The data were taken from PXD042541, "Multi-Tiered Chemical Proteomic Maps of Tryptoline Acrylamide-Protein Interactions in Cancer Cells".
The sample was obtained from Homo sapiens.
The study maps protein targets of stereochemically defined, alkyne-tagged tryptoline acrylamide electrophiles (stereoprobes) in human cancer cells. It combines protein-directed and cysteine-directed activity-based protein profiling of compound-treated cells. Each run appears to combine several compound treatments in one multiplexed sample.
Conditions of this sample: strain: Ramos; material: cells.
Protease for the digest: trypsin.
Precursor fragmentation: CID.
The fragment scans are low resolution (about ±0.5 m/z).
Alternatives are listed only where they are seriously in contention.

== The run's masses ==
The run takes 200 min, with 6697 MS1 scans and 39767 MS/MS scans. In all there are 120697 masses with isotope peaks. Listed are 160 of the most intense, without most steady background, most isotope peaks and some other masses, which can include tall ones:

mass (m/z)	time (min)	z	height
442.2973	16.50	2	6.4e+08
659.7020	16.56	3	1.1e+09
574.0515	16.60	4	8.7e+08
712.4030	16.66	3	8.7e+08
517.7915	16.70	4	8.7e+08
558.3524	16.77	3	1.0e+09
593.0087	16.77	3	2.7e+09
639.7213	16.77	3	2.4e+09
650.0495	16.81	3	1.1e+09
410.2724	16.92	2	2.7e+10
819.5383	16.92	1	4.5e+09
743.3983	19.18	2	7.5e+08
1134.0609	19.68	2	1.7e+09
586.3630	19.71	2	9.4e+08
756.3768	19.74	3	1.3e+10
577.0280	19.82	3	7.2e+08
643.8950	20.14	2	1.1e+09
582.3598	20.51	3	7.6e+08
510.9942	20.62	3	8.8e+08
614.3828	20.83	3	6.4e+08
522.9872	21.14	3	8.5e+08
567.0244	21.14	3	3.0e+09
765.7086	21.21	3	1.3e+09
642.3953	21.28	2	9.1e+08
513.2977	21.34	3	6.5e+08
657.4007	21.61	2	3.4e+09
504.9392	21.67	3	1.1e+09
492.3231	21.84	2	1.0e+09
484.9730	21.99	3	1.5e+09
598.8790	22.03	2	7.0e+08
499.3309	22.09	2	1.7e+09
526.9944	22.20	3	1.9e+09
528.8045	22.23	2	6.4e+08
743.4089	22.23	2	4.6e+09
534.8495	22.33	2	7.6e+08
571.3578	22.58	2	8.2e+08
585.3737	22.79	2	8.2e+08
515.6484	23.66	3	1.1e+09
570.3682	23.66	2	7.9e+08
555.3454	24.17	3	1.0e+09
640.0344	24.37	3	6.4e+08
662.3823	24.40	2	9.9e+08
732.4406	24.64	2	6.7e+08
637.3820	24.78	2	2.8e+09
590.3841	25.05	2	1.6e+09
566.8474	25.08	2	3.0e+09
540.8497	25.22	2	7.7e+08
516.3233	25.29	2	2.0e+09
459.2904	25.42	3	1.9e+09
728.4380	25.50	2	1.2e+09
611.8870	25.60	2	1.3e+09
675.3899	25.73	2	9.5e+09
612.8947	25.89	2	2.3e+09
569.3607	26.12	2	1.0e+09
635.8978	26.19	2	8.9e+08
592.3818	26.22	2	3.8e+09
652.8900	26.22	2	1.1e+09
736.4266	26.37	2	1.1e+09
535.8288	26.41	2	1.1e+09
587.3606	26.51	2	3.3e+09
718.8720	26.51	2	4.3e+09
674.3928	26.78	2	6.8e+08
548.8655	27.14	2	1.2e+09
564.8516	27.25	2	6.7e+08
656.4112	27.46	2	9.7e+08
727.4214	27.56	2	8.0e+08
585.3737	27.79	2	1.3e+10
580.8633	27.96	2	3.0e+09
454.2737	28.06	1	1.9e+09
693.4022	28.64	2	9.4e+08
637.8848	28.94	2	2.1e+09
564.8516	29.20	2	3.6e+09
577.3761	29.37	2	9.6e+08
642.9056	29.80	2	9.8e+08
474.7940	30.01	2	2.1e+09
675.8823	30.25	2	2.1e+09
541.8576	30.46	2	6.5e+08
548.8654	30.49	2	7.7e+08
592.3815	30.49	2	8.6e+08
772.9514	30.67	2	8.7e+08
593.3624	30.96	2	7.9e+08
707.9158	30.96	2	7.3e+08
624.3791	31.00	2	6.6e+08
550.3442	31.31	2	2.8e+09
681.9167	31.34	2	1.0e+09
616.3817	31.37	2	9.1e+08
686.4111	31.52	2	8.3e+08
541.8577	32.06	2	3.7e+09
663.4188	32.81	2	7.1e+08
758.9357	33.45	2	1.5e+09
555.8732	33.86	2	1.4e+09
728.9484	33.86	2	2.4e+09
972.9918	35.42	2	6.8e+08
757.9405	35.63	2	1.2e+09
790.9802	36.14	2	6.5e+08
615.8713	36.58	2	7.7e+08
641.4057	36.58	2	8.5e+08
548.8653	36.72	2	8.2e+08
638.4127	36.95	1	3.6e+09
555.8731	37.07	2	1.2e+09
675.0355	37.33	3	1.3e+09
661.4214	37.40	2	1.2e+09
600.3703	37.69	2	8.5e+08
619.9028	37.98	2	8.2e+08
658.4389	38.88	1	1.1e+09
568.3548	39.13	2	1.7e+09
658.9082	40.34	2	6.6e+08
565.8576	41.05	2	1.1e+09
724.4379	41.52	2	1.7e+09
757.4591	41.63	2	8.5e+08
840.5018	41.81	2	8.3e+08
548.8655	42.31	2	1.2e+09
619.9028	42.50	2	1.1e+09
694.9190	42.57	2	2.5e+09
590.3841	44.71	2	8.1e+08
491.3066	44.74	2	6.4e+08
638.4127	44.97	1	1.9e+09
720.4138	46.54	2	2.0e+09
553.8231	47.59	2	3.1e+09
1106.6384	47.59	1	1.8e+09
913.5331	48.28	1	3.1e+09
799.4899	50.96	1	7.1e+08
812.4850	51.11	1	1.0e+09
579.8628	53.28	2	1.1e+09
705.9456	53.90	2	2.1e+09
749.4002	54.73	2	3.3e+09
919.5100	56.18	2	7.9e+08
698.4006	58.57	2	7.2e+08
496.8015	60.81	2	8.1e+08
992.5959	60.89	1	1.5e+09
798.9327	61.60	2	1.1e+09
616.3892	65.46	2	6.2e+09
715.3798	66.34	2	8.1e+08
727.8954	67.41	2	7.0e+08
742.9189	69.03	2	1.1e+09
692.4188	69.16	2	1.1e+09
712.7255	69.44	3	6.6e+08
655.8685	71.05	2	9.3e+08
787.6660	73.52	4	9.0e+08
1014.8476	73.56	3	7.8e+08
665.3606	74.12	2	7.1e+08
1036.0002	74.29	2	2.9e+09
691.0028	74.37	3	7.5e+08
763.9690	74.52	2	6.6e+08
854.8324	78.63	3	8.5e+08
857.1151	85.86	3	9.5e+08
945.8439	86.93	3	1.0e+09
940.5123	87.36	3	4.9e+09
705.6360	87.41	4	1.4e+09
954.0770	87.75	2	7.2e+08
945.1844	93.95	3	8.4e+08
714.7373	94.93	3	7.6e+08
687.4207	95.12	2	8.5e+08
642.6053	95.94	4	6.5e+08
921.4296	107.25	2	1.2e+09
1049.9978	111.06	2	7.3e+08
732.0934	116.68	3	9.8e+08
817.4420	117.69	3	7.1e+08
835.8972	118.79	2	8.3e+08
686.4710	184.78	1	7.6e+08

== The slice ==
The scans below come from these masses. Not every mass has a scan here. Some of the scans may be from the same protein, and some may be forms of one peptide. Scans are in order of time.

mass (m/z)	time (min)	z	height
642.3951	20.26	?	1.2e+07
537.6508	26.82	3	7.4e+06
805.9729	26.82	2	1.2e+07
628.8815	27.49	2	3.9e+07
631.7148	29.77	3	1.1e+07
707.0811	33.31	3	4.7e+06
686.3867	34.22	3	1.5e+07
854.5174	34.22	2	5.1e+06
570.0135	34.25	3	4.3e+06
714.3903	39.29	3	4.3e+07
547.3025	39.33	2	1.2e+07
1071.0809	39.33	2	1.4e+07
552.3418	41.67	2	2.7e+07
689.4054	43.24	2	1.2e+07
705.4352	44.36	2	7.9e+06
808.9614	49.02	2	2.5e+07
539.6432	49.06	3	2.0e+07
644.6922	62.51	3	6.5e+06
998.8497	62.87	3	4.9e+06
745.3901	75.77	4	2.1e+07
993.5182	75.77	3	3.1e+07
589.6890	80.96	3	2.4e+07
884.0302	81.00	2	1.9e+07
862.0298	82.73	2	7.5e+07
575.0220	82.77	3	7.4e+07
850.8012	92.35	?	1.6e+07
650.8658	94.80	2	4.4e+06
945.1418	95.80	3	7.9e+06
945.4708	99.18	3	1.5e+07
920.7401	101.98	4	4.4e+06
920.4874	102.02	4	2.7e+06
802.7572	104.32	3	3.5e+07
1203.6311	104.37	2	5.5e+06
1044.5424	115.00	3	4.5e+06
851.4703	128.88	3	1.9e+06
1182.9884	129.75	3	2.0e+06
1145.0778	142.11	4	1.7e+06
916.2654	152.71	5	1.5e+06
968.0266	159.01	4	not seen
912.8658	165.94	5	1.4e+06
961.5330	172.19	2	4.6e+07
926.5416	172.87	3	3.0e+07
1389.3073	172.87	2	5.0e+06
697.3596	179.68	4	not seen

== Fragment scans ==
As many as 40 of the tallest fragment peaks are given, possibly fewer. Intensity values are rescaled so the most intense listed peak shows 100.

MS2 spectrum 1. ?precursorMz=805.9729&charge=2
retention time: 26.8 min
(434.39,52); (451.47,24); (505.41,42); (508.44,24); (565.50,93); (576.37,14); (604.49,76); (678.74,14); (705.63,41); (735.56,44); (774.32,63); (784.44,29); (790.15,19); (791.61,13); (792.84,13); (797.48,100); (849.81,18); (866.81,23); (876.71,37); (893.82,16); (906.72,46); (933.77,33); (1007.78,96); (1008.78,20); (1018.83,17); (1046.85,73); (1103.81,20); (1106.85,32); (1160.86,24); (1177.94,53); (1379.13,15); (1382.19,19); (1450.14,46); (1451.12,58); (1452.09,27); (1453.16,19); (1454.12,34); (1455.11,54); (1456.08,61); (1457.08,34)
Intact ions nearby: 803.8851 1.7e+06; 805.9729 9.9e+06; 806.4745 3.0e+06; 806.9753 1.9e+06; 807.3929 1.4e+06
What each peak is: [(451.47, "y1"), (508.44, "y2"), (565.50, "y3"), (678.74, "y4"), (735.56, "y5"), (849.81, "y6"), (906.72, "y7"), (1007.78, "y8"), (1106.85, "y9"), (1177.94, "y10"), (434.39, "b1"), (505.41, "b2"), (604.49, "b3"), (705.63, "b4"), (876.71, "b6"), (933.77, "b7"), (1046.85, "b8"), (1103.81, "b9"), (1160.86, "b10"), (576.37, "a3"), (1018.83, "a8"), (1008.78, "y8 M+1")]
Call: (+304.21)-EAVTGNGIGGK(+304.21)
Conf.: 99%
Other candidates: none
Protein: E3 SUMO-protein ligase CBX4 (CBX4, O00257)

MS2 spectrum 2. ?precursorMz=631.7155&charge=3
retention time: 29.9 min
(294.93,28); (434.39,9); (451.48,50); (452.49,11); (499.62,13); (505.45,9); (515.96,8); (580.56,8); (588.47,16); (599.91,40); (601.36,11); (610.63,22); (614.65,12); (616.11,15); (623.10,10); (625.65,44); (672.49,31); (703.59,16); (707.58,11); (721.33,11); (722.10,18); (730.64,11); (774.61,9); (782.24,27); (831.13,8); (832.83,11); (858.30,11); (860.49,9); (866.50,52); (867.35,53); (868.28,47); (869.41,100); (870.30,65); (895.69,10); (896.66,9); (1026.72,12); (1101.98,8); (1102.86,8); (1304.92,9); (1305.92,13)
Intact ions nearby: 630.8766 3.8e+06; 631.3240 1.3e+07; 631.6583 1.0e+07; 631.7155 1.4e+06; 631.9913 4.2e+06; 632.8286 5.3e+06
What each peak is: nothing assigned
Call: not identified

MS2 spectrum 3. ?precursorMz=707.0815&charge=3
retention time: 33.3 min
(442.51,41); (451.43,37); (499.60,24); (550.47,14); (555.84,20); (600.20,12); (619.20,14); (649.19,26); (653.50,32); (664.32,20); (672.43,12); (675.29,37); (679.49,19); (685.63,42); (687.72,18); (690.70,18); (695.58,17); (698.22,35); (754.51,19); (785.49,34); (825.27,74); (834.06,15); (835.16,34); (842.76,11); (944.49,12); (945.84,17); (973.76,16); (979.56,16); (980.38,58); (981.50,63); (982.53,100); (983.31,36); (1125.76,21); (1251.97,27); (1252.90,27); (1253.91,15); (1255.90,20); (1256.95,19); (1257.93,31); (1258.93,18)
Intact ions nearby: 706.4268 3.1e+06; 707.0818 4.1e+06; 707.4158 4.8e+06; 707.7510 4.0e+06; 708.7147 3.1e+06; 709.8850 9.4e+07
What each peak is: [(451.43, "y1"), (550.47, "y2"), (679.49, "y3"), (1251.97, "y8"), (842.76, "y9²⁺"), (499.60, "b3²⁺"), (555.84, "b4²⁺"), (785.49, "b8²⁺"), (835.16, "b9²⁺"), (979.56, "b3-H2O"), (1252.90, "y8 M+1")]
Call: (+304.21)-MK(+304.21)EINSEEVK(+304.21)
Conf.: 90%
Other candidates: none
Protein: N-acetyltransferase ESCO1 (ESCO1, Q5FWF5)

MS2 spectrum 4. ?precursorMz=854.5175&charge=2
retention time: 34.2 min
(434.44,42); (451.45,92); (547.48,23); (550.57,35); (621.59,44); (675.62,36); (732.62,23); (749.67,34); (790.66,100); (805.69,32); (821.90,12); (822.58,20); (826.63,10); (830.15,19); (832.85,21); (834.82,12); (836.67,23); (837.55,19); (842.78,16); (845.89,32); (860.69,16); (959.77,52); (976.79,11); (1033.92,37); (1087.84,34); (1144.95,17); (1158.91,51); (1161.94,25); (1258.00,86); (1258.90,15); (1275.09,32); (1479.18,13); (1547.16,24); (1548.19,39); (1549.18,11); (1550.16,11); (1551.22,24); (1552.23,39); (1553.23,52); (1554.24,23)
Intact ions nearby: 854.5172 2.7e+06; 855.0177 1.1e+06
What each peak is: [(451.45, "y1"), (550.57, "y2"), (621.59, "y3"), (749.67, "y4"), (976.79, "y6"), (1033.92, "y7"), (1161.94, "y8"), (1275.09, "y9"), (434.44, "b1"), (547.48, "b2"), (675.62, "b3"), (732.62, "b4"), (860.69, "b5"), (959.77, "b6"), (1087.84, "b7"), (1158.91, "b8"), (1258.00, "b9"), (1144.95, "y8-NH3"), (842.78, "b5-H2O"), (845.89, "precursor-H2O²⁺"), (1258.90, "b9 M+1")]
Call: (+304.21)-EIQGQVQAVK(+304.21)
Conf.: 99%
Other candidates: none
Protein: N-acetyltransferase ESCO1 (ESCO1, Q5FWF5)

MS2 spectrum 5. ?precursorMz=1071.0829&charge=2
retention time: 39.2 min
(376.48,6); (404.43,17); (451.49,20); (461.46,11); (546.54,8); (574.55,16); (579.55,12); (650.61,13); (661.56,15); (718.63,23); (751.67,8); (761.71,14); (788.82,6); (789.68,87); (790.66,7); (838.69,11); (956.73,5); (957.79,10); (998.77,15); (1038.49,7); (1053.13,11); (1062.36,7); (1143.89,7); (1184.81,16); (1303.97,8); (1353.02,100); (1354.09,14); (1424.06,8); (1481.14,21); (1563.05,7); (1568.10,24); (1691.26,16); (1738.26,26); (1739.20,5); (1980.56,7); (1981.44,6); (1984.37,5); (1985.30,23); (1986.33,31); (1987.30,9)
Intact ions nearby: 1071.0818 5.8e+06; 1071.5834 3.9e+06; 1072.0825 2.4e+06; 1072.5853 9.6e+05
What each peak is: [(451.49, "y1"), (579.55, "y2"), (650.61, "y3"), (751.67, "y4"), (838.69, "y5"), (998.77, "y6"), (1184.81, "y8"), (1353.02, "y10"), (1424.06, "y11"), (1568.10, "y13"), (1738.26, "y15"), (404.43, "b1"), (461.46, "b2"), (574.55, "b3"), (661.56, "b4"), (718.63, "b5"), (789.68, "b6"), (957.79, "b8"), (1143.89, "b10"), (1303.97, "b11"), (1563.05, "b14"), (376.48, "a1"), (546.54, "a3"), (761.71, "a6"), (1062.36, "precursor-H2O²⁺"), (790.66, "b6 M+1"), (1354.09, "y10 M+1"), (1739.20, "y15 M+1")]
Call: (+304.21)-VGLSGAPADAC(+57.02)STAQK(+304.21)
Conf.: 99%
Other candidates: none
Protein: N-acylneuraminate cytidylyltransferase (CMAS, Q8NFW8)

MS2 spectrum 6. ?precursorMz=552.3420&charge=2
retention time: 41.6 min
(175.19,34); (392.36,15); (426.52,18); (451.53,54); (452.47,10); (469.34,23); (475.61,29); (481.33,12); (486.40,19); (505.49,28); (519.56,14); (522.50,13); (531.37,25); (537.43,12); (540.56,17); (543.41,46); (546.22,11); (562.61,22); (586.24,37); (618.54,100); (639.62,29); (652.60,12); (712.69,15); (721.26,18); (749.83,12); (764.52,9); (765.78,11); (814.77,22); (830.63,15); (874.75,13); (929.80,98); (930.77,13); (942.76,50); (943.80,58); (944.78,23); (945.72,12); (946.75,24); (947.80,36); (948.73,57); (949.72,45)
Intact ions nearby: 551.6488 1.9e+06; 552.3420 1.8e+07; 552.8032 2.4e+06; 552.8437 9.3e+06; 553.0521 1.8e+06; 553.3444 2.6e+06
What each peak is: [(175.19, "y1"), (486.40, "y4"), (712.69, "y6"), (392.36, "b1"), (505.49, "b2"), (618.54, "b3"), (814.77, "b5"), (929.80, "b6"), (469.34, "y4-NH3"), (543.41, "precursor-H2O²⁺"), (930.77, "b6 M+1")]
Call: (+304.21)-SLLPVDR
Conf.: 90%
Other candidates: none
Protein: AP-4 complex subunit epsilon-1 (AP4E1, Q9UPM8)

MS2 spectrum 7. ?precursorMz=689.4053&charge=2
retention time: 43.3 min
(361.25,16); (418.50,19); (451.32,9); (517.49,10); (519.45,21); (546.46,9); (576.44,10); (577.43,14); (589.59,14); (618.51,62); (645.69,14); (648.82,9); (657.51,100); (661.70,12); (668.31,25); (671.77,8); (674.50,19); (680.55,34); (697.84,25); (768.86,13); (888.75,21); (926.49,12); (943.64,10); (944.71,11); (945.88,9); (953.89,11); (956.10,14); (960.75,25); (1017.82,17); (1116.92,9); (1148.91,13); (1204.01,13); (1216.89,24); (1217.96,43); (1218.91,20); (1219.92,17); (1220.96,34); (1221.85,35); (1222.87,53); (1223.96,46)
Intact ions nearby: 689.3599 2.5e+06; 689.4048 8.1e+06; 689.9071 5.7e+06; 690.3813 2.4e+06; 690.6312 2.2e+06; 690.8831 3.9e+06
What each peak is: [(361.25, "y3"), (960.75, "y8"), (418.50, "b1"), (546.46, "b2"), (674.50, "b3"), (888.75, "b5"), (1017.82, "b6"), (1116.92, "b7"), (1204.01, "b8"), (943.64, "y8-NH3"), (657.51, "b3-NH3"), (680.55, "precursor-H2O²⁺")]
Call: (+304.21)-LQQLTEVSR
Conf.: 99%
Other candidates: none
Protein: N-acetyltransferase ESCO1 (ESCO1, Q5FWF5)

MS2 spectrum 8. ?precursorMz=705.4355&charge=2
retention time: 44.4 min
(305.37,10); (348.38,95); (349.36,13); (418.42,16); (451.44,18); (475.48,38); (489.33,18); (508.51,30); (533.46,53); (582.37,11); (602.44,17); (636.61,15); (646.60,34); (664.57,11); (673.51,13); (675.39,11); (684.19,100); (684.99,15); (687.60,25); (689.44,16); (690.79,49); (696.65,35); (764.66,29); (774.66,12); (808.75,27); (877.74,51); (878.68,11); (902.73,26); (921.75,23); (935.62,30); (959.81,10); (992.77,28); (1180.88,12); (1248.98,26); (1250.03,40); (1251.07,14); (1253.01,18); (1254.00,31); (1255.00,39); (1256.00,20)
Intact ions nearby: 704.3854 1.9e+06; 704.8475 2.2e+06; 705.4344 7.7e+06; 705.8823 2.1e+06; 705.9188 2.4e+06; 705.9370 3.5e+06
What each peak is: [(451.44, "y1"), (508.51, "y2"), (636.61, "y3"), (764.66, "y5"), (877.74, "y6"), (992.77, "y7"), (418.42, "b1"), (533.46, "b2"), (646.60, "b3"), (774.66, "b5"), (902.73, "b6"), (959.81, "b7"), (696.65, "precursor-H2O²⁺"), (878.68, "y6 M+1")]
Call: (+304.21)-LDLGAQGK(+304.21)
Conf.: 99%
Other candidates: none
Protein: E3 SUMO-protein ligase CBX4 (CBX4, O00257)

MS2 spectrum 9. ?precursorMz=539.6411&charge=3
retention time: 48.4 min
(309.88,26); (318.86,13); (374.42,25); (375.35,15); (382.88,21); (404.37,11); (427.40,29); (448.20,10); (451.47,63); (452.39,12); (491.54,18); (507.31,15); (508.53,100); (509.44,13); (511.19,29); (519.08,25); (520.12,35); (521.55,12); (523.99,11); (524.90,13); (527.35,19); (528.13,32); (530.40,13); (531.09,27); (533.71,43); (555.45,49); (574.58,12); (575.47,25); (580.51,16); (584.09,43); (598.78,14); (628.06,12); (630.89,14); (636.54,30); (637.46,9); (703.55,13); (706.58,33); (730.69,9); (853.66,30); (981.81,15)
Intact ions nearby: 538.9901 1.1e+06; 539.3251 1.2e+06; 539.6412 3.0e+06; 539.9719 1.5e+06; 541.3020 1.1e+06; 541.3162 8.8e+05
What each peak is: [(451.47, "y1"), (508.53, "y2"), (636.54, "y3"), (382.88, "y4²⁺"), (706.58, "b7"), (853.66, "b8"), (427.40, "b8²⁺"), (981.81, "b9"), (555.45, "b10²⁺"), (584.09, "b11²⁺"), (533.71, "precursor-H2O³⁺"), (452.39, "y1 M+1"), (509.44, "y2 M+1"), (637.46, "y3 M+1")]
Call: HLGIVDAFQQGK(+304.21)
Conf.: 98%
Other candidates: none
Protein: Serpin B9 (SERPINB9, P50453)

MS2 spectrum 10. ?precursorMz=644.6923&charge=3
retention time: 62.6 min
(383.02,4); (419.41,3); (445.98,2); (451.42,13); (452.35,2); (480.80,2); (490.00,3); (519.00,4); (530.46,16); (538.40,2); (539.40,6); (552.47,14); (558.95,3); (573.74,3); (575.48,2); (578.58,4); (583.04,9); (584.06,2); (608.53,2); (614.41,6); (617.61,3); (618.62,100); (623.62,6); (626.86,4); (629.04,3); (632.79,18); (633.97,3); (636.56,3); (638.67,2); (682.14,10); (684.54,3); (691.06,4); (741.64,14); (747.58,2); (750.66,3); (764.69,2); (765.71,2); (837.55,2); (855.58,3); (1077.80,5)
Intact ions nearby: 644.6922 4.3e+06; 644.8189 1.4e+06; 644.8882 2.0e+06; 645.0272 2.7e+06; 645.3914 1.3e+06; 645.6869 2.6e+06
What each peak is: [(451.42, "y1"), (552.47, "y2"), (855.58, "y5"), (490.00, "b6²⁺"), (1077.80, "b7"), (539.40, "b7²⁺"), (583.04, "b8²⁺"), (691.06, "b10²⁺"), (741.64, "b11²⁺"), (837.55, "y5-H2O"), (530.46, "b7-H2O²⁺"), (682.14, "b10-H2O²⁺"), (452.35, "y1 M+1")]
Call: (+304.21)-LLMNDSVSSETK(+304.21)
Conf.: 90%
Other candidates: none
Protein: AP-4 complex subunit epsilon-1 (AP4E1, Q9UPM8)

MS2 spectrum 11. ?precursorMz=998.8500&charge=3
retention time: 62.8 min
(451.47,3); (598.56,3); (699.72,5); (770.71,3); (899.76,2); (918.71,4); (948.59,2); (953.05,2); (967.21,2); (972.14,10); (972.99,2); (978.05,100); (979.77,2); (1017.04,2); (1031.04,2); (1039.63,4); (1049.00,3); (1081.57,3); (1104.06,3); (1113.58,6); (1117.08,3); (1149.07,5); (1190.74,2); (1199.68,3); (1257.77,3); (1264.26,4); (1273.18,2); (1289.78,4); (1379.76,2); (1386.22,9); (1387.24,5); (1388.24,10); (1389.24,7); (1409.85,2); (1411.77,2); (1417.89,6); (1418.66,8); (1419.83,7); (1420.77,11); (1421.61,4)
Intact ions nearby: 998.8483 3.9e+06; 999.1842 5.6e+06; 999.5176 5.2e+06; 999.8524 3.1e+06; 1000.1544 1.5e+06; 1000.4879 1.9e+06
What each peak is: [(451.47, "y1"), (598.56, "y2"), (699.72, "y3"), (770.71, "y4"), (899.76, "y5"), (1190.74, "y7"), (918.71, "b5"), (1049.00, "b14²⁺")]
Call: (+304.21)-INQEEQRPVQMM(+15.99)YQEATFK(+304.21)
Conf.: 50%
Other candidates: (+304.21)-INQEEQRPVQM(+15.99)MYQEATFK(+304.21), 40%
Same sequence; the site is what is uncertain.
Protein: Serpin B9 (SERPINB9, P50453)

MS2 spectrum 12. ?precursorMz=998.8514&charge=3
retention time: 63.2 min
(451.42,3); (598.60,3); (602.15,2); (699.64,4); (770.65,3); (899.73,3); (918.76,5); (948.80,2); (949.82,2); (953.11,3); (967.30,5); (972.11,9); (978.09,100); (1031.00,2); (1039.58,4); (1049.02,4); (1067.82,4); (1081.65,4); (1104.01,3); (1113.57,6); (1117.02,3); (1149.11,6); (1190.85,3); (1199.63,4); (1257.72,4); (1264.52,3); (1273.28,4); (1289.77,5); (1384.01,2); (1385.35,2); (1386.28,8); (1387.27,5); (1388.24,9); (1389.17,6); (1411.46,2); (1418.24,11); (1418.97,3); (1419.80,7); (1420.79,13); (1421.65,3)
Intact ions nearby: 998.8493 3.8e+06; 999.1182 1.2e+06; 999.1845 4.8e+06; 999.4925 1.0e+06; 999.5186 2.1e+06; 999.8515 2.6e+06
What each peak is: [(451.42, "y1"), (598.60, "y2"), (699.64, "y3"), (770.65, "y4"), (899.73, "y5"), (1190.85, "y7"), (918.76, "b5"), (602.15, "b7²⁺")]
Call: (+304.21)-INQEEQRPVQMM(+15.99)YQEATFK(+304.21)
Conf.: 50%
Other candidates: (+304.21)-INQEEQRPVQM(+15.99)MYQEATFK(+304.21), 40%
Same sequence; the site is what is uncertain.
Protein: Serpin B9 (SERPINB9, P50453)

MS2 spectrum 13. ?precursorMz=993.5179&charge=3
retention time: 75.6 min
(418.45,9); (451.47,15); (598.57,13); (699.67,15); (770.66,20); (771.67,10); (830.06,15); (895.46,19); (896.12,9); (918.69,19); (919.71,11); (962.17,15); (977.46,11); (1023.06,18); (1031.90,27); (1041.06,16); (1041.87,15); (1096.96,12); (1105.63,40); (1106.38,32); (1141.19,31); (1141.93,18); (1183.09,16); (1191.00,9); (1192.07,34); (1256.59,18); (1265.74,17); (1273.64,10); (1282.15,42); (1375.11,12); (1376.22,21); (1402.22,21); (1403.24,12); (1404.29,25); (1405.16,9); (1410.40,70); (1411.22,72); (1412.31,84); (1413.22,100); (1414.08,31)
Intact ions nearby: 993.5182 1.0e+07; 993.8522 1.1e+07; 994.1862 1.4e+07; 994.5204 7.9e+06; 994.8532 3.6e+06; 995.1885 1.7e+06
What each peak is: [(451.47, "y1"), (598.57, "y2"), (699.67, "y3"), (770.66, "y4"), (418.45, "b1"), (918.69, "b5"), (1191.00, "y7 or b17²⁺"), (771.67, "y4 M+1"), (919.71, "b5 M+1")]
Call: (+304.21)-INQEEQRPVQMMYQEATFK(+304.21)
Conf.: 90%
Other candidates: none
Protein: Serpin B9 (SERPINB9, P50453)

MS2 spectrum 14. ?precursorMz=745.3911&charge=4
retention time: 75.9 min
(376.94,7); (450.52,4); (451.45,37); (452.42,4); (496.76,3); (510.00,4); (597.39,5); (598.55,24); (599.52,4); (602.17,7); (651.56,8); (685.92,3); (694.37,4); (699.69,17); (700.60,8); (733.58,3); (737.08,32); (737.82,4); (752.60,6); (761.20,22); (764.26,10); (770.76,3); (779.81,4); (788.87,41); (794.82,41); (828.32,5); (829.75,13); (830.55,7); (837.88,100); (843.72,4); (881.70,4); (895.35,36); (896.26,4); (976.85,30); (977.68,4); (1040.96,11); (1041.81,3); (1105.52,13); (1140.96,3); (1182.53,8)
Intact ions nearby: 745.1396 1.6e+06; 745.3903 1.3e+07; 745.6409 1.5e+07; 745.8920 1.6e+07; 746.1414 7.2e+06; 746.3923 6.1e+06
Same neutral mass as scan 13, at another charge and at about the same time. Recurring here: scan 13's y1, y2, y3 and y4.
What each peak is: [(451.45, "y1"), (598.55, "y2"), (699.69, "y3"), (770.76, "y4"), (450.52, "y5²⁺"), (602.17, "b7²⁺"), (764.26, "b10²⁺"), (829.75, "b11²⁺"), (895.35, "b12²⁺"), (976.85, "b13²⁺"), (1040.96, "b14²⁺"), (1105.52, "b15²⁺"), (1140.96, "b16²⁺"), (752.60, "y4-H2O"), (881.70, "y5-H2O"), (452.42, "y1 M+1"), (599.52, "y2 M+1"), (700.60, "y3 M+1")]
Call: (+304.21)-INQEEQRPVQMMYQEATFK(+304.21)
Conf.: 99%
Other candidates: none
Protein: Serpin B9 (SERPINB9, P50453)

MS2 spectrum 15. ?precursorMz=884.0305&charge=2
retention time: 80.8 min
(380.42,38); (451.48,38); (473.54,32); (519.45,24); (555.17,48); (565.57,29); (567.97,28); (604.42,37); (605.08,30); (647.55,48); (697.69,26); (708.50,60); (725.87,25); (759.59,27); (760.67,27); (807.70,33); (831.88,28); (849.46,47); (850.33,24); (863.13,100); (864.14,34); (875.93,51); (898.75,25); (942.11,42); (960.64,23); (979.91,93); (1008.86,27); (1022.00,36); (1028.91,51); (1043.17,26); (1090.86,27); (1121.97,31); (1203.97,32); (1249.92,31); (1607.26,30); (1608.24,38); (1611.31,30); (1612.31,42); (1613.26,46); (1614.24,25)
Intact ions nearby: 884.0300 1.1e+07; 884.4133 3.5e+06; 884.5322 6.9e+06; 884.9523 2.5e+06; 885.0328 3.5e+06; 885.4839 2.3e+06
What each peak is: [(451.48, "y1"), (565.57, "y2"), (807.70, "y4"), (647.55, "b3"), (960.64, "b6")]
Call: (+304.21)-INDITVEINK(+304.21)
Conf.: 90%
Other candidates: none
Protein: N-acetyltransferase ESCO1 (ESCO1, Q5FWF5)

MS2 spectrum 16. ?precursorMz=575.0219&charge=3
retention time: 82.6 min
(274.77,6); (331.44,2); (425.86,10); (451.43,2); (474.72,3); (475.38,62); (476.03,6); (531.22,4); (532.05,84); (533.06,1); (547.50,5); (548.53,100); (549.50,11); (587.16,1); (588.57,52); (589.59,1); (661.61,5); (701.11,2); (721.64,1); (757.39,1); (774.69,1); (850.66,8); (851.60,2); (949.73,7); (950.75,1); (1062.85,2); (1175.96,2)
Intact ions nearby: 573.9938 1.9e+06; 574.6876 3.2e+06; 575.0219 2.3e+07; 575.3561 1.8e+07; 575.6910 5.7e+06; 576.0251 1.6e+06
What each peak is: [(548.53, "y2"), (274.77, "y2²⁺"), (661.61, "y3"), (331.44, "y3²⁺"), (774.69, "y4"), (721.64, "b4"), (850.66, "b5"), (425.86, "b5²⁺"), (949.73, "b6"), (475.38, "b6²⁺"), (1062.85, "b7"), (532.05, "b7²⁺"), (1175.96, "b8"), (588.57, "b8²⁺"), (549.50, "y2 M+1"), (851.60, "b5 M+1"), (950.75, "b6 M+1")]
Call: (+304.21)-STEVEVLLPK(+304.21)
Conf.: 99%
Other candidates: none
Protein: Serpin B9 (SERPINB9, P50453)

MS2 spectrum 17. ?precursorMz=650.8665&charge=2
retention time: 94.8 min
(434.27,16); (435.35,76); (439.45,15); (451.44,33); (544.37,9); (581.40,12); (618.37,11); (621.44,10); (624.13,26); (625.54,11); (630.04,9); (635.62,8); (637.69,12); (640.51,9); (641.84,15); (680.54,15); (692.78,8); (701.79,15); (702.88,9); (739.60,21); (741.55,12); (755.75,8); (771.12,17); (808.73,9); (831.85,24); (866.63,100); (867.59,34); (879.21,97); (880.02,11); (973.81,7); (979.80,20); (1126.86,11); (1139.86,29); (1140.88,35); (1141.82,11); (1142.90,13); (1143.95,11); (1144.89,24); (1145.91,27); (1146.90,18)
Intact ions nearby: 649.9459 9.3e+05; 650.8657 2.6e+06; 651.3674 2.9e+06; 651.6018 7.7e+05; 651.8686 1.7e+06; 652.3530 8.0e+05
What each peak is: [(435.35, "y3"), (621.44, "y5"), (867.59, "y7"), (434.27, "b1"), (581.40, "b2"), (680.54, "b3"), (866.63, "b5"), (641.84, "precursor-H2O²⁺")]
Call: (+304.21)-EFVADIFR
Conf.: 99%
Other candidates: none
Protein: DDB1- and CUL4-associated factor 15 (DCAF15, Q66K64)

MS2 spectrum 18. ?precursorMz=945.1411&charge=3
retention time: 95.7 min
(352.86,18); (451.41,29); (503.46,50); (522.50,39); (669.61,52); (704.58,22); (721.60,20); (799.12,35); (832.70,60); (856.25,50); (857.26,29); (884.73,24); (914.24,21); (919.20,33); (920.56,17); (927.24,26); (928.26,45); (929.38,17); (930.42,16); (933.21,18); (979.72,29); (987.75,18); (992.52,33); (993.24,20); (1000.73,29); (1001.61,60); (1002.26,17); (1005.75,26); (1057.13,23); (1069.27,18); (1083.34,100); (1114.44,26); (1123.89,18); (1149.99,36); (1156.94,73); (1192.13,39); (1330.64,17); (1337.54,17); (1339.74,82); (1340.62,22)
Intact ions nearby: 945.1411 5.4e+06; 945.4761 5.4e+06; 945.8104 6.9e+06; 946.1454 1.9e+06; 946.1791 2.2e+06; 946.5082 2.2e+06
What each peak is: [(451.41, "y1"), (522.50, "y2"), (669.61, "y3"), (832.70, "y4"), (979.72, "y5"), (1123.89, "y7"), (704.58, "b3"), (352.86, "b3²⁺"), (1005.75, "b5"), (503.46, "b5²⁺"), (799.12, "b10²⁺"), (856.25, "b11²⁺"), (884.73, "b12²⁺"), (928.26, "b13²⁺"), (1001.61, "b14²⁺"), (1083.34, "b15²⁺"), (1156.94, "b16²⁺"), (1192.13, "b17²⁺"), (987.75, "b5-H2O"), (919.20, "b13-H2O²⁺")]
Call: (+304.21)-RQDWDGELYENGSFYFAK(+304.21)
Conf.: 99%
Other candidates: none
Protein: N-acylneuraminate cytidylyltransferase (CMAS, Q8NFW8)

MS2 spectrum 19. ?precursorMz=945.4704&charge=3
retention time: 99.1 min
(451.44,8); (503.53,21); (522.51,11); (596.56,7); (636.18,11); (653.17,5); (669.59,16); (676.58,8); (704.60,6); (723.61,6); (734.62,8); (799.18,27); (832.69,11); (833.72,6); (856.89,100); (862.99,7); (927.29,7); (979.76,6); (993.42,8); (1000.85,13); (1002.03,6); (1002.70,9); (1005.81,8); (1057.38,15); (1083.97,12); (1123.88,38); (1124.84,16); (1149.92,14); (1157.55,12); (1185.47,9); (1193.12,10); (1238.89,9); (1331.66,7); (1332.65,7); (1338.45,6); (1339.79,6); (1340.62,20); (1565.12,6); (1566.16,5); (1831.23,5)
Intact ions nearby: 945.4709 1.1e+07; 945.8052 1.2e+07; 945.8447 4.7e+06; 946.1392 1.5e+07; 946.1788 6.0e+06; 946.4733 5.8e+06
Relative to scan 18, the neutral mass is about 0.99 Da heavier. The peaks in common include scan 18's b5, b5²⁺, b10²⁺, y1, y2, y3, y4 and y5.
What each peak is: [(451.44, "y1"), (522.51, "y2"), (669.59, "y3"), (832.69, "y4"), (979.76, "y5"), (1238.89, "y8"), (704.60, "b3"), (1005.81, "b5"), (503.53, "b5²⁺"), (596.56, "b7²⁺"), (653.17, "b8²⁺"), (734.62, "b9²⁺"), (799.18, "b10²⁺"), (856.89, "b11²⁺"), (1083.97, "b15²⁺"), (1057.38, "y15-H2O²⁺"), (993.42, "b14-H2O²⁺"), (676.58, "a3"), (1123.88, "y7 or y16²⁺"), (833.72, "y4 M+1")]
Call: (+304.21)-RQDWDGELYEN(+0.98)GSFYFAK(+304.21)
Conf.: 95%
Other candidates: none
Protein: N-acylneuraminate cytidylyltransferase (CMAS, Q8NFW8)

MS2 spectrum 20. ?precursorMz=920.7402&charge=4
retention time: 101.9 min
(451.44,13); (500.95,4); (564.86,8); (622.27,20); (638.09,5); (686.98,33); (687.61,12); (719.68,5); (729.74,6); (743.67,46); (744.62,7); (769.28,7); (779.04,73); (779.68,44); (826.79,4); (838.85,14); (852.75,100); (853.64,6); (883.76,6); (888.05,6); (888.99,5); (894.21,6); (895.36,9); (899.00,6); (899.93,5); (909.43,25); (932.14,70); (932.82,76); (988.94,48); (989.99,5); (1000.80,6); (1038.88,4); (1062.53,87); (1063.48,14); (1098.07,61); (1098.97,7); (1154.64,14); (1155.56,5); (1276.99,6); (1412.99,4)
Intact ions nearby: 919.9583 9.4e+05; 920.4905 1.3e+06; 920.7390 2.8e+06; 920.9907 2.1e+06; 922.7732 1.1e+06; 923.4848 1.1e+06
What each peak is: [(638.09, "y5²⁺"), (719.68, "y6²⁺"), (883.76, "y9²⁺"), (932.14, "y10²⁺"), (988.94, "y11²⁺"), (1062.53, "y12²⁺"), (1098.07, "y13²⁺"), (1154.64, "y14²⁺"), (500.95, "b6²⁺"), (622.27, "b8²⁺"), (686.98, "b9²⁺"), (743.67, "b10²⁺"), (779.04, "b11²⁺"), (852.75, "b12²⁺"), (909.43, "b13²⁺"), (1276.99, "b19²⁺"), (451.44, "y1 or b5²⁺")]
Call: (+304.21)-HAC(+57.02)VEVQDEIAFIPNDVYFEK(+304.21)DK(+304.21) isolated at M+1
Conf.: 85%
Other candidates: (+304.21)-HAC(+57.02)VEVQDEIAFIPN(+0.98)DVYFEK(+304.21)DK(+304.21), 10%
Deamidation and a 13C precursor both add about 1 Da.
Protein: DNA mismatch repair protein Msh2 (MSH2, P43246)

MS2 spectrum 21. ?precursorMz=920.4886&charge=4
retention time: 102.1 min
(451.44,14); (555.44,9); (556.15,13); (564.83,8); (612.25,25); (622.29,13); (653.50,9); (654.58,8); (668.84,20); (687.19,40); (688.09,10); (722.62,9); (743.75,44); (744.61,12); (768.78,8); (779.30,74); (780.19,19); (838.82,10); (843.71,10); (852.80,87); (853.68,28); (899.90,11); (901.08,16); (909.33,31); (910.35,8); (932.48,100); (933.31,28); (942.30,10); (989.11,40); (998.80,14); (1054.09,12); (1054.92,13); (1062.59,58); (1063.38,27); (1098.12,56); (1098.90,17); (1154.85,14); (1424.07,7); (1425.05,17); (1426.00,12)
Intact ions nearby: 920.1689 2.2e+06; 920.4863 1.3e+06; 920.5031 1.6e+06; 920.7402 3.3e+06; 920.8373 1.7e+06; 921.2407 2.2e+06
What each peak is: [(451.44, "y1"), (998.80, "y3"), (932.48, "y10²⁺"), (622.29, "b8²⁺"), (687.19, "b9²⁺"), (743.75, "b10²⁺"), (779.30, "b11²⁺"), (852.80, "b12²⁺"), (909.33, "b13²⁺"), (843.71, "b12-H2O²⁺")]
Call: (+304.21)-HAC(+57.02)VEVQDEIAFIPNDVYFEK(+304.21)DK(+304.21)
Conf.: 99%
Other candidates: none
Protein: DNA mismatch repair protein Msh2 (MSH2, P43246)

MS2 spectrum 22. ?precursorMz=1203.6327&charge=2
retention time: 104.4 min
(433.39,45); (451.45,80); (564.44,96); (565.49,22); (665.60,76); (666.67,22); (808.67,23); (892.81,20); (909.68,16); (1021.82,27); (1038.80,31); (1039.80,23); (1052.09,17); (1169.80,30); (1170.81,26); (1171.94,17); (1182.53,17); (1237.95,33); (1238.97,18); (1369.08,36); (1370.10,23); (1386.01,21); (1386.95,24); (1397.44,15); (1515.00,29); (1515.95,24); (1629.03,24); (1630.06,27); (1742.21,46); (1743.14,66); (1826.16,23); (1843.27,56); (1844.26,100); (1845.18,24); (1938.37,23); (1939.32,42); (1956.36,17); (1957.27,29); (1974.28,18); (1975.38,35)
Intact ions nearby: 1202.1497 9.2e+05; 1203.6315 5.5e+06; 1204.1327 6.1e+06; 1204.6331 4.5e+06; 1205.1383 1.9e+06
What each peak is: [(451.45, "y1"), (665.60, "y3"), (892.81, "y5"), (1237.95, "y8"), (1369.08, "y9"), (1843.27, "y13"), (1974.28, "y14"), (433.39, "b1"), (808.67, "b4"), (909.68, "b5"), (1038.80, "b6"), (1169.80, "b7"), (1386.01, "b9"), (1515.00, "b10"), (1629.03, "b11"), (1742.21, "b12"), (1957.27, "y14-NH3"), (1938.37, "b14-H2O"), (564.44, "b2 or y2"), (1021.82, "y6 or b6-NH3"), (1826.16, "b13-NH3 or y13-NH3"), (1956.36, "b14 or y14-H2O"), (666.67, "y3 M+1"), (1039.80, "b6 M+1"), (1170.81, "b7 M+1"), (1238.97, "y8 M+1"), (1370.10, "y9 M+1"), (1515.95, "b10 M+1"), (1630.06, "b11 M+1")]
Call: (+304.21)-QMPFTEMSEENITIK(+304.21)
Conf.: 99%
Other candidates: none
Protein: DNA mismatch repair protein Msh2 (MSH2, P43246)

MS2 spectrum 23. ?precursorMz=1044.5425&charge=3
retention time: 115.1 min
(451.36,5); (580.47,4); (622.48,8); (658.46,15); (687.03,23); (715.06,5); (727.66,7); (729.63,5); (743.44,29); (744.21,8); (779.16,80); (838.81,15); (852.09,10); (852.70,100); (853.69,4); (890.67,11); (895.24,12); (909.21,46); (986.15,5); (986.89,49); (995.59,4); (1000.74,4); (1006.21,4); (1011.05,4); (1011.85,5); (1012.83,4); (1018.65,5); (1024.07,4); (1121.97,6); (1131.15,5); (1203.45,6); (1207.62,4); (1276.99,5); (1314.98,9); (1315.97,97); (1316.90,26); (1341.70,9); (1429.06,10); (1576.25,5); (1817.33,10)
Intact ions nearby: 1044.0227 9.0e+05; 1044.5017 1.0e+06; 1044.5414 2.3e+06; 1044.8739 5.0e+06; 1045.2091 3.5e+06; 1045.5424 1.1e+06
Compared with scan 21, the neutral mass is about 547.32 Da lighter. Recurring here: scan 21's b8²⁺, b9²⁺, b10²⁺, b11²⁺, b12²⁺ and b13²⁺. Shifted by that mass, divided by the ion's charge: that scan's y10²⁺ to 658.46 (y8²⁺ here).
What each peak is: [(580.47, "y2"), (727.66, "y3"), (890.67, "y4"), (1315.97, "y8"), (658.46, "y8²⁺"), (1429.06, "y9"), (715.06, "y9²⁺"), (1576.25, "y10"), (1000.74, "b6"), (622.48, "b8²⁺"), (687.03, "b9²⁺"), (743.44, "b10²⁺"), (779.16, "b11²⁺"), (852.70, "b12²⁺"), (1817.33, "b13"), (909.21, "b13²⁺"), (1121.97, "b17²⁺"), (1203.45, "b18²⁺"), (1276.99, "b19²⁺"), (1316.90, "y8 M+1")]
Call: (+304.21)-HAC(+57.02)VEVQDEIAFIPNDVYFEK(+304.21)
Conf.: 99%
Other candidates: none
Protein: DNA mismatch repair protein Msh2 (MSH2, P43246)

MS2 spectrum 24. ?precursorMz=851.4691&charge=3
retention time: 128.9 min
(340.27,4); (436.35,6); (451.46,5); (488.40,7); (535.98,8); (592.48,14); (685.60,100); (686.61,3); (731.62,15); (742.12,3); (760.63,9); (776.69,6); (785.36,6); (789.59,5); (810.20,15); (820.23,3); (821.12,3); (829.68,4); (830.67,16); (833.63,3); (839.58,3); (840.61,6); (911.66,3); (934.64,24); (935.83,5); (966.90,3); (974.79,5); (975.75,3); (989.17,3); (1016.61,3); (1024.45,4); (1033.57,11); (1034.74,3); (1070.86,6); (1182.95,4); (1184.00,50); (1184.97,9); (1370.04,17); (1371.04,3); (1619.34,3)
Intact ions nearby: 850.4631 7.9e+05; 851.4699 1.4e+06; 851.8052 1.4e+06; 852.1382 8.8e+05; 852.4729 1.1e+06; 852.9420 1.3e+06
What each peak is: [(488.40, "y4"), (934.64, "y8"), (1370.04, "y13"), (685.60, "y13²⁺"), (742.12, "y14²⁺"), (911.66, "y17²⁺"), (731.62, "b4"), (1070.86, "b7"), (1184.00, "b8"), (592.48, "b8²⁺"), (760.63, "b12²⁺"), (1619.34, "b13"), (810.20, "b13²⁺"), (974.79, "b16-H2O²⁺"), (1024.45, "b17-H2O²⁺"), (1033.57, "y9 or b17²⁺"), (935.83, "y8 M+1"), (1184.97, "b8 M+1"), (1371.04, "y13 M+1")]
Call: (+304.21)-ESPIPIEIPPAAVPSYVPESR
Conf.: 90%
Other candidates: none
Protein: Roquin-1 (RC3H1, Q5TC82)

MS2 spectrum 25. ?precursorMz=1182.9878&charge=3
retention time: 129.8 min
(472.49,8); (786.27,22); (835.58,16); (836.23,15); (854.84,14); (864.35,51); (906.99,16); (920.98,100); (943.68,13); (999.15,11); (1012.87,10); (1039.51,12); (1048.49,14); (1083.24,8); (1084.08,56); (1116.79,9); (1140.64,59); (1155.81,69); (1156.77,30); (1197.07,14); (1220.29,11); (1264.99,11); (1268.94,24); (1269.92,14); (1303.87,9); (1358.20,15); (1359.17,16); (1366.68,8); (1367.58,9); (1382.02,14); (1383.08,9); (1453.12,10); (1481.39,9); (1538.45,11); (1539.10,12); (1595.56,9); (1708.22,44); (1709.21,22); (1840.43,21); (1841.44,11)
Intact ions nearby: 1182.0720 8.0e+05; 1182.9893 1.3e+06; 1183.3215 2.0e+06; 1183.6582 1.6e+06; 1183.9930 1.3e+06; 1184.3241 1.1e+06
What each peak is: [(472.49, "y4"), (943.68, "y9"), (1155.81, "y11"), (1268.94, "y12"), (1382.02, "y13"), (1453.12, "y14"), (1708.22, "y17"), (854.84, "y17²⁺"), (786.27, "b12²⁺"), (864.35, "b14²⁺"), (1840.43, "b15"), (920.98, "b15²⁺"), (1048.49, "b18²⁺"), (1084.08, "b19²⁺"), (1140.64, "b20²⁺"), (1197.07, "b21²⁺"), (1367.58, "b24²⁺"), (1538.45, "b28²⁺"), (1039.51, "b18-H2O²⁺"), (1012.87, "b17²⁺ or b7-NH3"), (1156.77, "y11 M+1"), (1269.92, "y12 M+1"), (1383.08, "y13 M+1"), (1841.44, "b15 M+1")]
Call: (+304.21)-RPLSASLGQLNEVGLPSAAILPDEGAVDLPSR
Conf.: 90%
Other candidates: none
Protein: Roquin-1 (RC3H1, Q5TC82)

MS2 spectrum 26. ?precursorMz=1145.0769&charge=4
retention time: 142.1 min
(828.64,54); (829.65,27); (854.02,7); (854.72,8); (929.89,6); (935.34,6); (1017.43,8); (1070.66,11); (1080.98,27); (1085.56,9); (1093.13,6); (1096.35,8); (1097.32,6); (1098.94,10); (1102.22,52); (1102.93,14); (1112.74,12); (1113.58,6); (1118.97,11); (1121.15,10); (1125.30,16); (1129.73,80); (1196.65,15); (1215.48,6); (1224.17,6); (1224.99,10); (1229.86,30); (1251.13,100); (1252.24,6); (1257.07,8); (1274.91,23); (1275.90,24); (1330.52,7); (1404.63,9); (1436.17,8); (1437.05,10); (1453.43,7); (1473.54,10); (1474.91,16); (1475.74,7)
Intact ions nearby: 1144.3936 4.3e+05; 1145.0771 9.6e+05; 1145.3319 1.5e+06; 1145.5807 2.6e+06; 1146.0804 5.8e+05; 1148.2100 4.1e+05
What each peak is: [(828.64, "y7"), (1274.91, "y11"), (1017.43, "y23³⁺"), (1330.52, "b19²⁺"), (1102.22, "b22³⁺"), (1215.48, "y18-H2O²⁺"), (1070.66, "a6"), (829.65, "y7 M+1")]
Call: (+304.21)-FQEM(+15.99)IETTLDMDQVEN(+0.98)HEFLVK(+304.21)PSFDPNLSELR
Conf.: 25%
Other candidates: (+304.21)-FQEMIETTLDM(+15.99)DQVEN(+0.98)HEFLVK(+304.21)PSFDPNLSELR, 15%; (+304.21)-FQEM(+15.99)IETTLDMDQVENHEFLVK(+304.21)PSFDPNLSELR isolated at M+1, 5%; (+304.21)-FQEM(+15.99)IETTLDMDQ(+0.98)VENHEFLVK(+304.21)PSFDPNLSELR, 5%
Protein: DNA mismatch repair protein Msh2 (MSH2, P43246), if the peptide is right

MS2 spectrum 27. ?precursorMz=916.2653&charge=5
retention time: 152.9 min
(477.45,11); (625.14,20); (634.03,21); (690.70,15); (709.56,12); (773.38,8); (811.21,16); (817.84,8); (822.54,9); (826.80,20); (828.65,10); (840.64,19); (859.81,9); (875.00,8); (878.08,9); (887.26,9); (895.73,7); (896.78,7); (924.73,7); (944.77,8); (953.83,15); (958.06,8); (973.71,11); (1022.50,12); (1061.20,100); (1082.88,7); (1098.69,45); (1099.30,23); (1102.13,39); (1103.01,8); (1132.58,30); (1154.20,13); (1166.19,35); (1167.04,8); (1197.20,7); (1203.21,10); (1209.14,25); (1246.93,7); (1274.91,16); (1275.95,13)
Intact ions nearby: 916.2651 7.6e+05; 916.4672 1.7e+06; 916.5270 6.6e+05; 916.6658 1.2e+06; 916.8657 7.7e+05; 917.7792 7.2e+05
What each peak is: [(828.65, "y7"), (1274.91, "y11"), (1022.50, "y23³⁺"), (709.56, "b3"), (840.64, "b4"), (953.83, "b5"), (477.45, "b5²⁺"), (1082.88, "b6"), (822.54, "b4-H2O"), (1275.95, "y11 M+1")]
Call: (+304.21)-FQEMIETTLDM(+15.99)DQVENHEFLVK(+304.21)PSFDPNLSELR isolated at M+1
Conf.: 65%
Other candidates: (+304.21)-FQEM(+15.99)IETTLDMDQVENHEFLVK(+304.21)PSFDPNLSELR isolated at M+1, 10%; (+304.21)-FQEMIETTLDMDQVENH(+15.99)EFLVK(+304.21)PSFDPNLSELR isolated at M+1, 5%
Same sequence; the site is what is uncertain.
Protein: DNA mismatch repair protein Msh2 (MSH2, P43246), if the peptide is right

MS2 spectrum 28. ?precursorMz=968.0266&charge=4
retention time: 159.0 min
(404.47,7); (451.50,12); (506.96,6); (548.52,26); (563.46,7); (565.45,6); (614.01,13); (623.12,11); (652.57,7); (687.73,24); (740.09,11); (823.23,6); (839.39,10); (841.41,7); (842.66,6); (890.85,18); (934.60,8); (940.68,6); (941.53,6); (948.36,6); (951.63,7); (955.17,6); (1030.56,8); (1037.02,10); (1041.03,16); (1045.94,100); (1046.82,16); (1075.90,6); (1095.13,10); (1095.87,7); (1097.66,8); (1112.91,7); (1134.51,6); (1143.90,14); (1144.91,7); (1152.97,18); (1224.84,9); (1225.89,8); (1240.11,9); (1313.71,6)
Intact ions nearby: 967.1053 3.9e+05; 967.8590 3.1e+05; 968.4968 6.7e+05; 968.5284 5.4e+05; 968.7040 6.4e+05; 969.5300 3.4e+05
What each peak is: [(451.50, "y1"), (565.45, "y2"), (652.57, "y3"), (1045.94, "y17²⁺"), (1152.97, "y19²⁺"), (1240.11, "y21²⁺"), (404.47, "b1"), (1030.56, "b7"), (623.12, "b9²⁺"), (740.09, "b11²⁺"), (890.85, "b14²⁺"), (548.52, "y2-NH3"), (1143.90, "b8 or y19-H2O²⁺")]
Call: (+304.21)-VPAEDLTLTFSSDVPNGSALTQENISLLSNK(+304.21)
Conf.: 90%
Other candidates: none
Protein: a variant or close relative of Roquin-1 (RC3H1, Q5TC82)

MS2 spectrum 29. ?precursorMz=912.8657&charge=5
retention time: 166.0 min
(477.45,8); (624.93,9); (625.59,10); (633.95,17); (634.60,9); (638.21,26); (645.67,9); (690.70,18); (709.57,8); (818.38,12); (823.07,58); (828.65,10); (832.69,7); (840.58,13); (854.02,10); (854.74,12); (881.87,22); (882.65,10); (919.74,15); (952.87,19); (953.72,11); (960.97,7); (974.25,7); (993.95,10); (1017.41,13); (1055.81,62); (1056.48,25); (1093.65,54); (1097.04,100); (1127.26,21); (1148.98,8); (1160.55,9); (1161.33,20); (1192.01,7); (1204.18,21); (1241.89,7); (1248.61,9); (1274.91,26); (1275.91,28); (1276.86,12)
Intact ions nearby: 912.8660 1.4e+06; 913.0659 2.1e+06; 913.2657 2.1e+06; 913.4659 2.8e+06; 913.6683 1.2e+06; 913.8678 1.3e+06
What each peak is: [(828.65, "y7"), (1274.91, "y11"), (638.21, "y11²⁺"), (709.57, "b3"), (840.58, "b4"), (477.45, "b5²⁺"), (1160.55, "y27³⁺ or y10-NH3")]
Call: (+304.21)-FQEMIETTLDMDQVENHEFLVK(+304.21)PSFDPNLSELR
Conf.: 90%
Other candidates: none
Protein: DNA mismatch repair protein Msh2 (MSH2, P43246)

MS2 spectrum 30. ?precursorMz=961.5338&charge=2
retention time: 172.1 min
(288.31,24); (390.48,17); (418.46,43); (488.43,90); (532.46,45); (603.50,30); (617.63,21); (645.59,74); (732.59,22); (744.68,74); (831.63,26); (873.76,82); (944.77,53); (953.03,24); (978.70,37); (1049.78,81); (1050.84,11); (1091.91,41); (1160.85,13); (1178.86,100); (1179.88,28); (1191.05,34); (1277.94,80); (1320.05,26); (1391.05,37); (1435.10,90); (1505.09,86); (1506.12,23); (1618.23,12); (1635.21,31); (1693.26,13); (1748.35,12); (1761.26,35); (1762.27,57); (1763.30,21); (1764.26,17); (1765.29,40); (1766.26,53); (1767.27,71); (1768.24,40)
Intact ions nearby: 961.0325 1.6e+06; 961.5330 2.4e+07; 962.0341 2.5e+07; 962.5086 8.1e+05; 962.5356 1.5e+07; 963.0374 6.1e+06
What each peak is: [(288.31, "y2"), (488.43, "y4"), (603.50, "y5"), (732.59, "y6"), (831.63, "y7"), (978.70, "y8"), (1049.78, "y9"), (1178.86, "y10"), (1277.94, "y11"), (1391.05, "y12"), (1505.09, "y13"), (418.46, "b1"), (532.46, "b2"), (645.59, "b3"), (744.68, "b4"), (873.76, "b5"), (944.77, "b6"), (1091.91, "b7"), (1191.05, "b8"), (1320.05, "b9"), (1435.10, "b10"), (1635.21, "b12"), (1748.35, "b13"), (1160.85, "y10-H2O"), (1618.23, "b12-NH3"), (390.48, "a1"), (617.63, "a3"), (1050.84, "y9 M+1"), (1179.88, "y10 M+1")]
Call: (+304.21)-LNLVEAFVEDAELR
Conf.: 99%
Other candidates: none
Protein: DNA mismatch repair protein Msh2 (MSH2, P43246)

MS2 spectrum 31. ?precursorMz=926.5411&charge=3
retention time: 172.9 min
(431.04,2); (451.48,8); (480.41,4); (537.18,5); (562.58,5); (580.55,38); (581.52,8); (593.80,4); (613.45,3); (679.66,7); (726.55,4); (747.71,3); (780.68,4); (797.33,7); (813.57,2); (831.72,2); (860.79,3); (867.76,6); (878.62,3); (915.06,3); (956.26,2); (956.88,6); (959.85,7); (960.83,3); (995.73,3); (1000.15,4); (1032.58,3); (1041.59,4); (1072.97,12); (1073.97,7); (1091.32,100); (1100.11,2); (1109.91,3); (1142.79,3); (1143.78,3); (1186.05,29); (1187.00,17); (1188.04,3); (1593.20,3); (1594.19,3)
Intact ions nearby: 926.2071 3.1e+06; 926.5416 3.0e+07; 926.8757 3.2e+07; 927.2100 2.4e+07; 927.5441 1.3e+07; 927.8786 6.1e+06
What each peak is: [(451.48, "y1"), (580.55, "y2"), (679.66, "y3"), (780.68, "y4"), (867.76, "y5"), (1109.91, "y7"), (1593.20, "y12"), (797.33, "y12²⁺"), (747.71, "b4"), (860.79, "b5"), (1186.05, "b8"), (956.26, "b15²⁺"), (562.58, "y2-H2O"), (1072.97, "y17²⁺ or b7"), (581.52, "y2 M+1"), (1187.00, "b8 M+1"), (1594.19, "y12 M+1")]
Call: (+304.21)-ELSLLVLLPDDGVELSTVEK(+304.21)
Conf.: 99%
Other candidates: none
Protein: Serpin B9 (SERPINB9, P50453)

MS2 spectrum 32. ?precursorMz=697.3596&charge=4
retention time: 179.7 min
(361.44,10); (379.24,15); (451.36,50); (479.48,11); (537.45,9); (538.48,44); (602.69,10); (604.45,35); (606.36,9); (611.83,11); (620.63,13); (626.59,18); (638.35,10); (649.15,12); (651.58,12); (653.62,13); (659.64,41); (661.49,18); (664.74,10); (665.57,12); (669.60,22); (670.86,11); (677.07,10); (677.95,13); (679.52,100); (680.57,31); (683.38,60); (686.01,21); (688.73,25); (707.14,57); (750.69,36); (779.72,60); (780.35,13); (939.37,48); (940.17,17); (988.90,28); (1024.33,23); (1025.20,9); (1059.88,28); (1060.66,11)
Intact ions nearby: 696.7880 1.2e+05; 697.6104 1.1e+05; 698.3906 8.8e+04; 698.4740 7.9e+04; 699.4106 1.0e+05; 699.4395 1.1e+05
What each peak is: nothing assigned
Call: no reliable match

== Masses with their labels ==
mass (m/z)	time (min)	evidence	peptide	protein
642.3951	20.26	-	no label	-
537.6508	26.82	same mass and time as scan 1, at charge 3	(+304.21)-EAVTGNGIGGK(+304.21)	CBX4
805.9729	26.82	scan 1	(+304.21)-EAVTGNGIGGK(+304.21)	CBX4
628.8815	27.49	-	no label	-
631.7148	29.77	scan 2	no label	-
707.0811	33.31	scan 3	(+304.21)-MK(+304.21)EINSEEVK(+304.21)	ESCO1
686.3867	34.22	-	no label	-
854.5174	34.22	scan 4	(+304.21)-EIQGQVQAVK(+304.21)	ESCO1
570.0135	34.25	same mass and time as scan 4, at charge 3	(+304.21)-EIQGQVQAVK(+304.21)	ESCO1
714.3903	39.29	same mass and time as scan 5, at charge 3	(+304.21)-VGLSGAPADAC(+57.02)STAQK(+304.21)	CMAS
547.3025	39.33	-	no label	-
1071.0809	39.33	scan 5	(+304.21)-VGLSGAPADAC(+57.02)STAQK(+304.21)	CMAS
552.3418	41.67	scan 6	(+304.21)-SLLPVDR	AP4E1
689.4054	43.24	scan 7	(+304.21)-LQQLTEVSR	ESCO1
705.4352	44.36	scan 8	(+304.21)-LDLGAQGK(+304.21)	CBX4
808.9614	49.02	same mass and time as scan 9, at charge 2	HLGIVDAFQQGK(+304.21)	SERPINB9
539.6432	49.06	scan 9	HLGIVDAFQQGK(+304.21)	SERPINB9
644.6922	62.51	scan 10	(+304.21)-LLMNDSVSSETK(+304.21)	AP4E1
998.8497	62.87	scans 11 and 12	(+304.21)-INQEEQRPVQMM(+15.99)YQEATFK(+304.21) (site uncertain)	SERPINB9
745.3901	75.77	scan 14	(+304.21)-INQEEQRPVQMMYQEATFK(+304.21)	SERPINB9
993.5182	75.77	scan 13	(+304.21)-INQEEQRPVQMMYQEATFK(+304.21)	SERPINB9
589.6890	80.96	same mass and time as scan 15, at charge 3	(+304.21)-INDITVEINK(+304.21)	ESCO1
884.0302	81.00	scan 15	(+304.21)-INDITVEINK(+304.21)	ESCO1
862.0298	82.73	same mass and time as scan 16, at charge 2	(+304.21)-STEVEVLLPK(+304.21)	SERPINB9
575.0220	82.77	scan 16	(+304.21)-STEVEVLLPK(+304.21)	SERPINB9
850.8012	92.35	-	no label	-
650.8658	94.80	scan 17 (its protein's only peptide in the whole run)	(+304.21)-EFVADIFR	DCAF15 (rests on one peptide)
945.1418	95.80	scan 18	(+304.21)-RQDWDGELYENGSFYFAK(+304.21)	CMAS
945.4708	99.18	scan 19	(+304.21)-RQDWDGELYEN(+0.98)GSFYFAK(+304.21)	CMAS
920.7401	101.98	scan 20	(+304.21)-HAC(+57.02)VEVQDEIAFIPNDVYFEK(+304.21)DK(+304.21) isolated at M+1	MSH2
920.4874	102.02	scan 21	(+304.21)-HAC(+57.02)VEVQDEIAFIPNDVYFEK(+304.21)DK(+304.21)	MSH2
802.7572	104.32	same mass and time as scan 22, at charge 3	(+304.21)-QMPFTEMSEENITIK(+304.21)	MSH2
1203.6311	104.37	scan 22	(+304.21)-QMPFTEMSEENITIK(+304.21)	MSH2
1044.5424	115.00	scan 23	(+304.21)-HAC(+57.02)VEVQDEIAFIPNDVYFEK(+304.21)	MSH2
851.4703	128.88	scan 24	(+304.21)-ESPIPIEIPPAAVPSYVPESR	RC3H1
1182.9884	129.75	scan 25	(+304.21)-RPLSASLGQLNEVGLPSAAILPDEGAVDLPSR	RC3H1
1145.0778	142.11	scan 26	(+304.21)-FQEM(+15.99)IETTLDMDQVEN(+0.98)HEFLVK(+304.21)PSFDPNLSELR (only a guess)	MSH2, if the peptide is right
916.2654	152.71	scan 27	(+304.21)-FQEMIETTLDM(+15.99)DQVENHEFLVK(+304.21)PSFDPNLSELR isolated at M+1 (uncertain)	MSH2, if the peptide is right
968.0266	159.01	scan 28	(+304.21)-VPAEDLTLTFSSDVPNGSALTQENISLLSNK(+304.21)	a variant or close relative of RC3H1
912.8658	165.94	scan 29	(+304.21)-FQEMIETTLDMDQVENHEFLVK(+304.21)PSFDPNLSELR	MSH2
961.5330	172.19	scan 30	(+304.21)-LNLVEAFVEDAELR	MSH2
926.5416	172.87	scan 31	(+304.21)-ELSLLVLLPDDGVELSTVEK(+304.21)	SERPINB9
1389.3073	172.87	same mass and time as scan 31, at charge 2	(+304.21)-ELSLLVLLPDDGVELSTVEK(+304.21)	SERPINB9
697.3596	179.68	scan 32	no label	-

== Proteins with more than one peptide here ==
- Scans 1 and 8: 2 peptides of E3 SUMO-protein ligase CBX4 (CBX4, O00257). These scans cover residues 107-114 and 239-249 of its 560 residues.
- Scans 3, 4, 7 and 15: 4 peptides of N-acetyltransferase ESCO1 (ESCO1, Q5FWF5). These scans cover residues 125-133, 140-149 and 455-474 of its 840 residues.
- Scans 5, 18 and 19: 2 peptides of N-acylneuraminate cytidylyltransferase (CMAS, Q8NFW8). These scans cover residues 204-221 and 384-399 of its 434 residues.
- Scans 6 and 10: 2 peptides of AP-4 complex subunit epsilon-1 (AP4E1, Q9UPM8). These scans cover residues 540-551 and 605-611 of its 1137 residues.
- Scans 9, 11, 12, 13, 14, 16 and 31: 4 peptides of Serpin B9 (SERPINB9, P50453). These scans cover residues 187-205, 225-244, 262-271 and 286-297 of its 376 residues.
- Scans 20, 21, 22, 23, 29 and 30: 5 peptides of DNA mismatch repair protein Msh2 (MSH2, P43246). These scans cover residues 360-373, 450-482, 639-661 and 893-907 of its 934 residues. Scans 26 and 27 may belong here too.
- Scans 24, 25 and 28: 3 peptides of Roquin-1 (RC3H1, Q5TC82) or of its close relatives.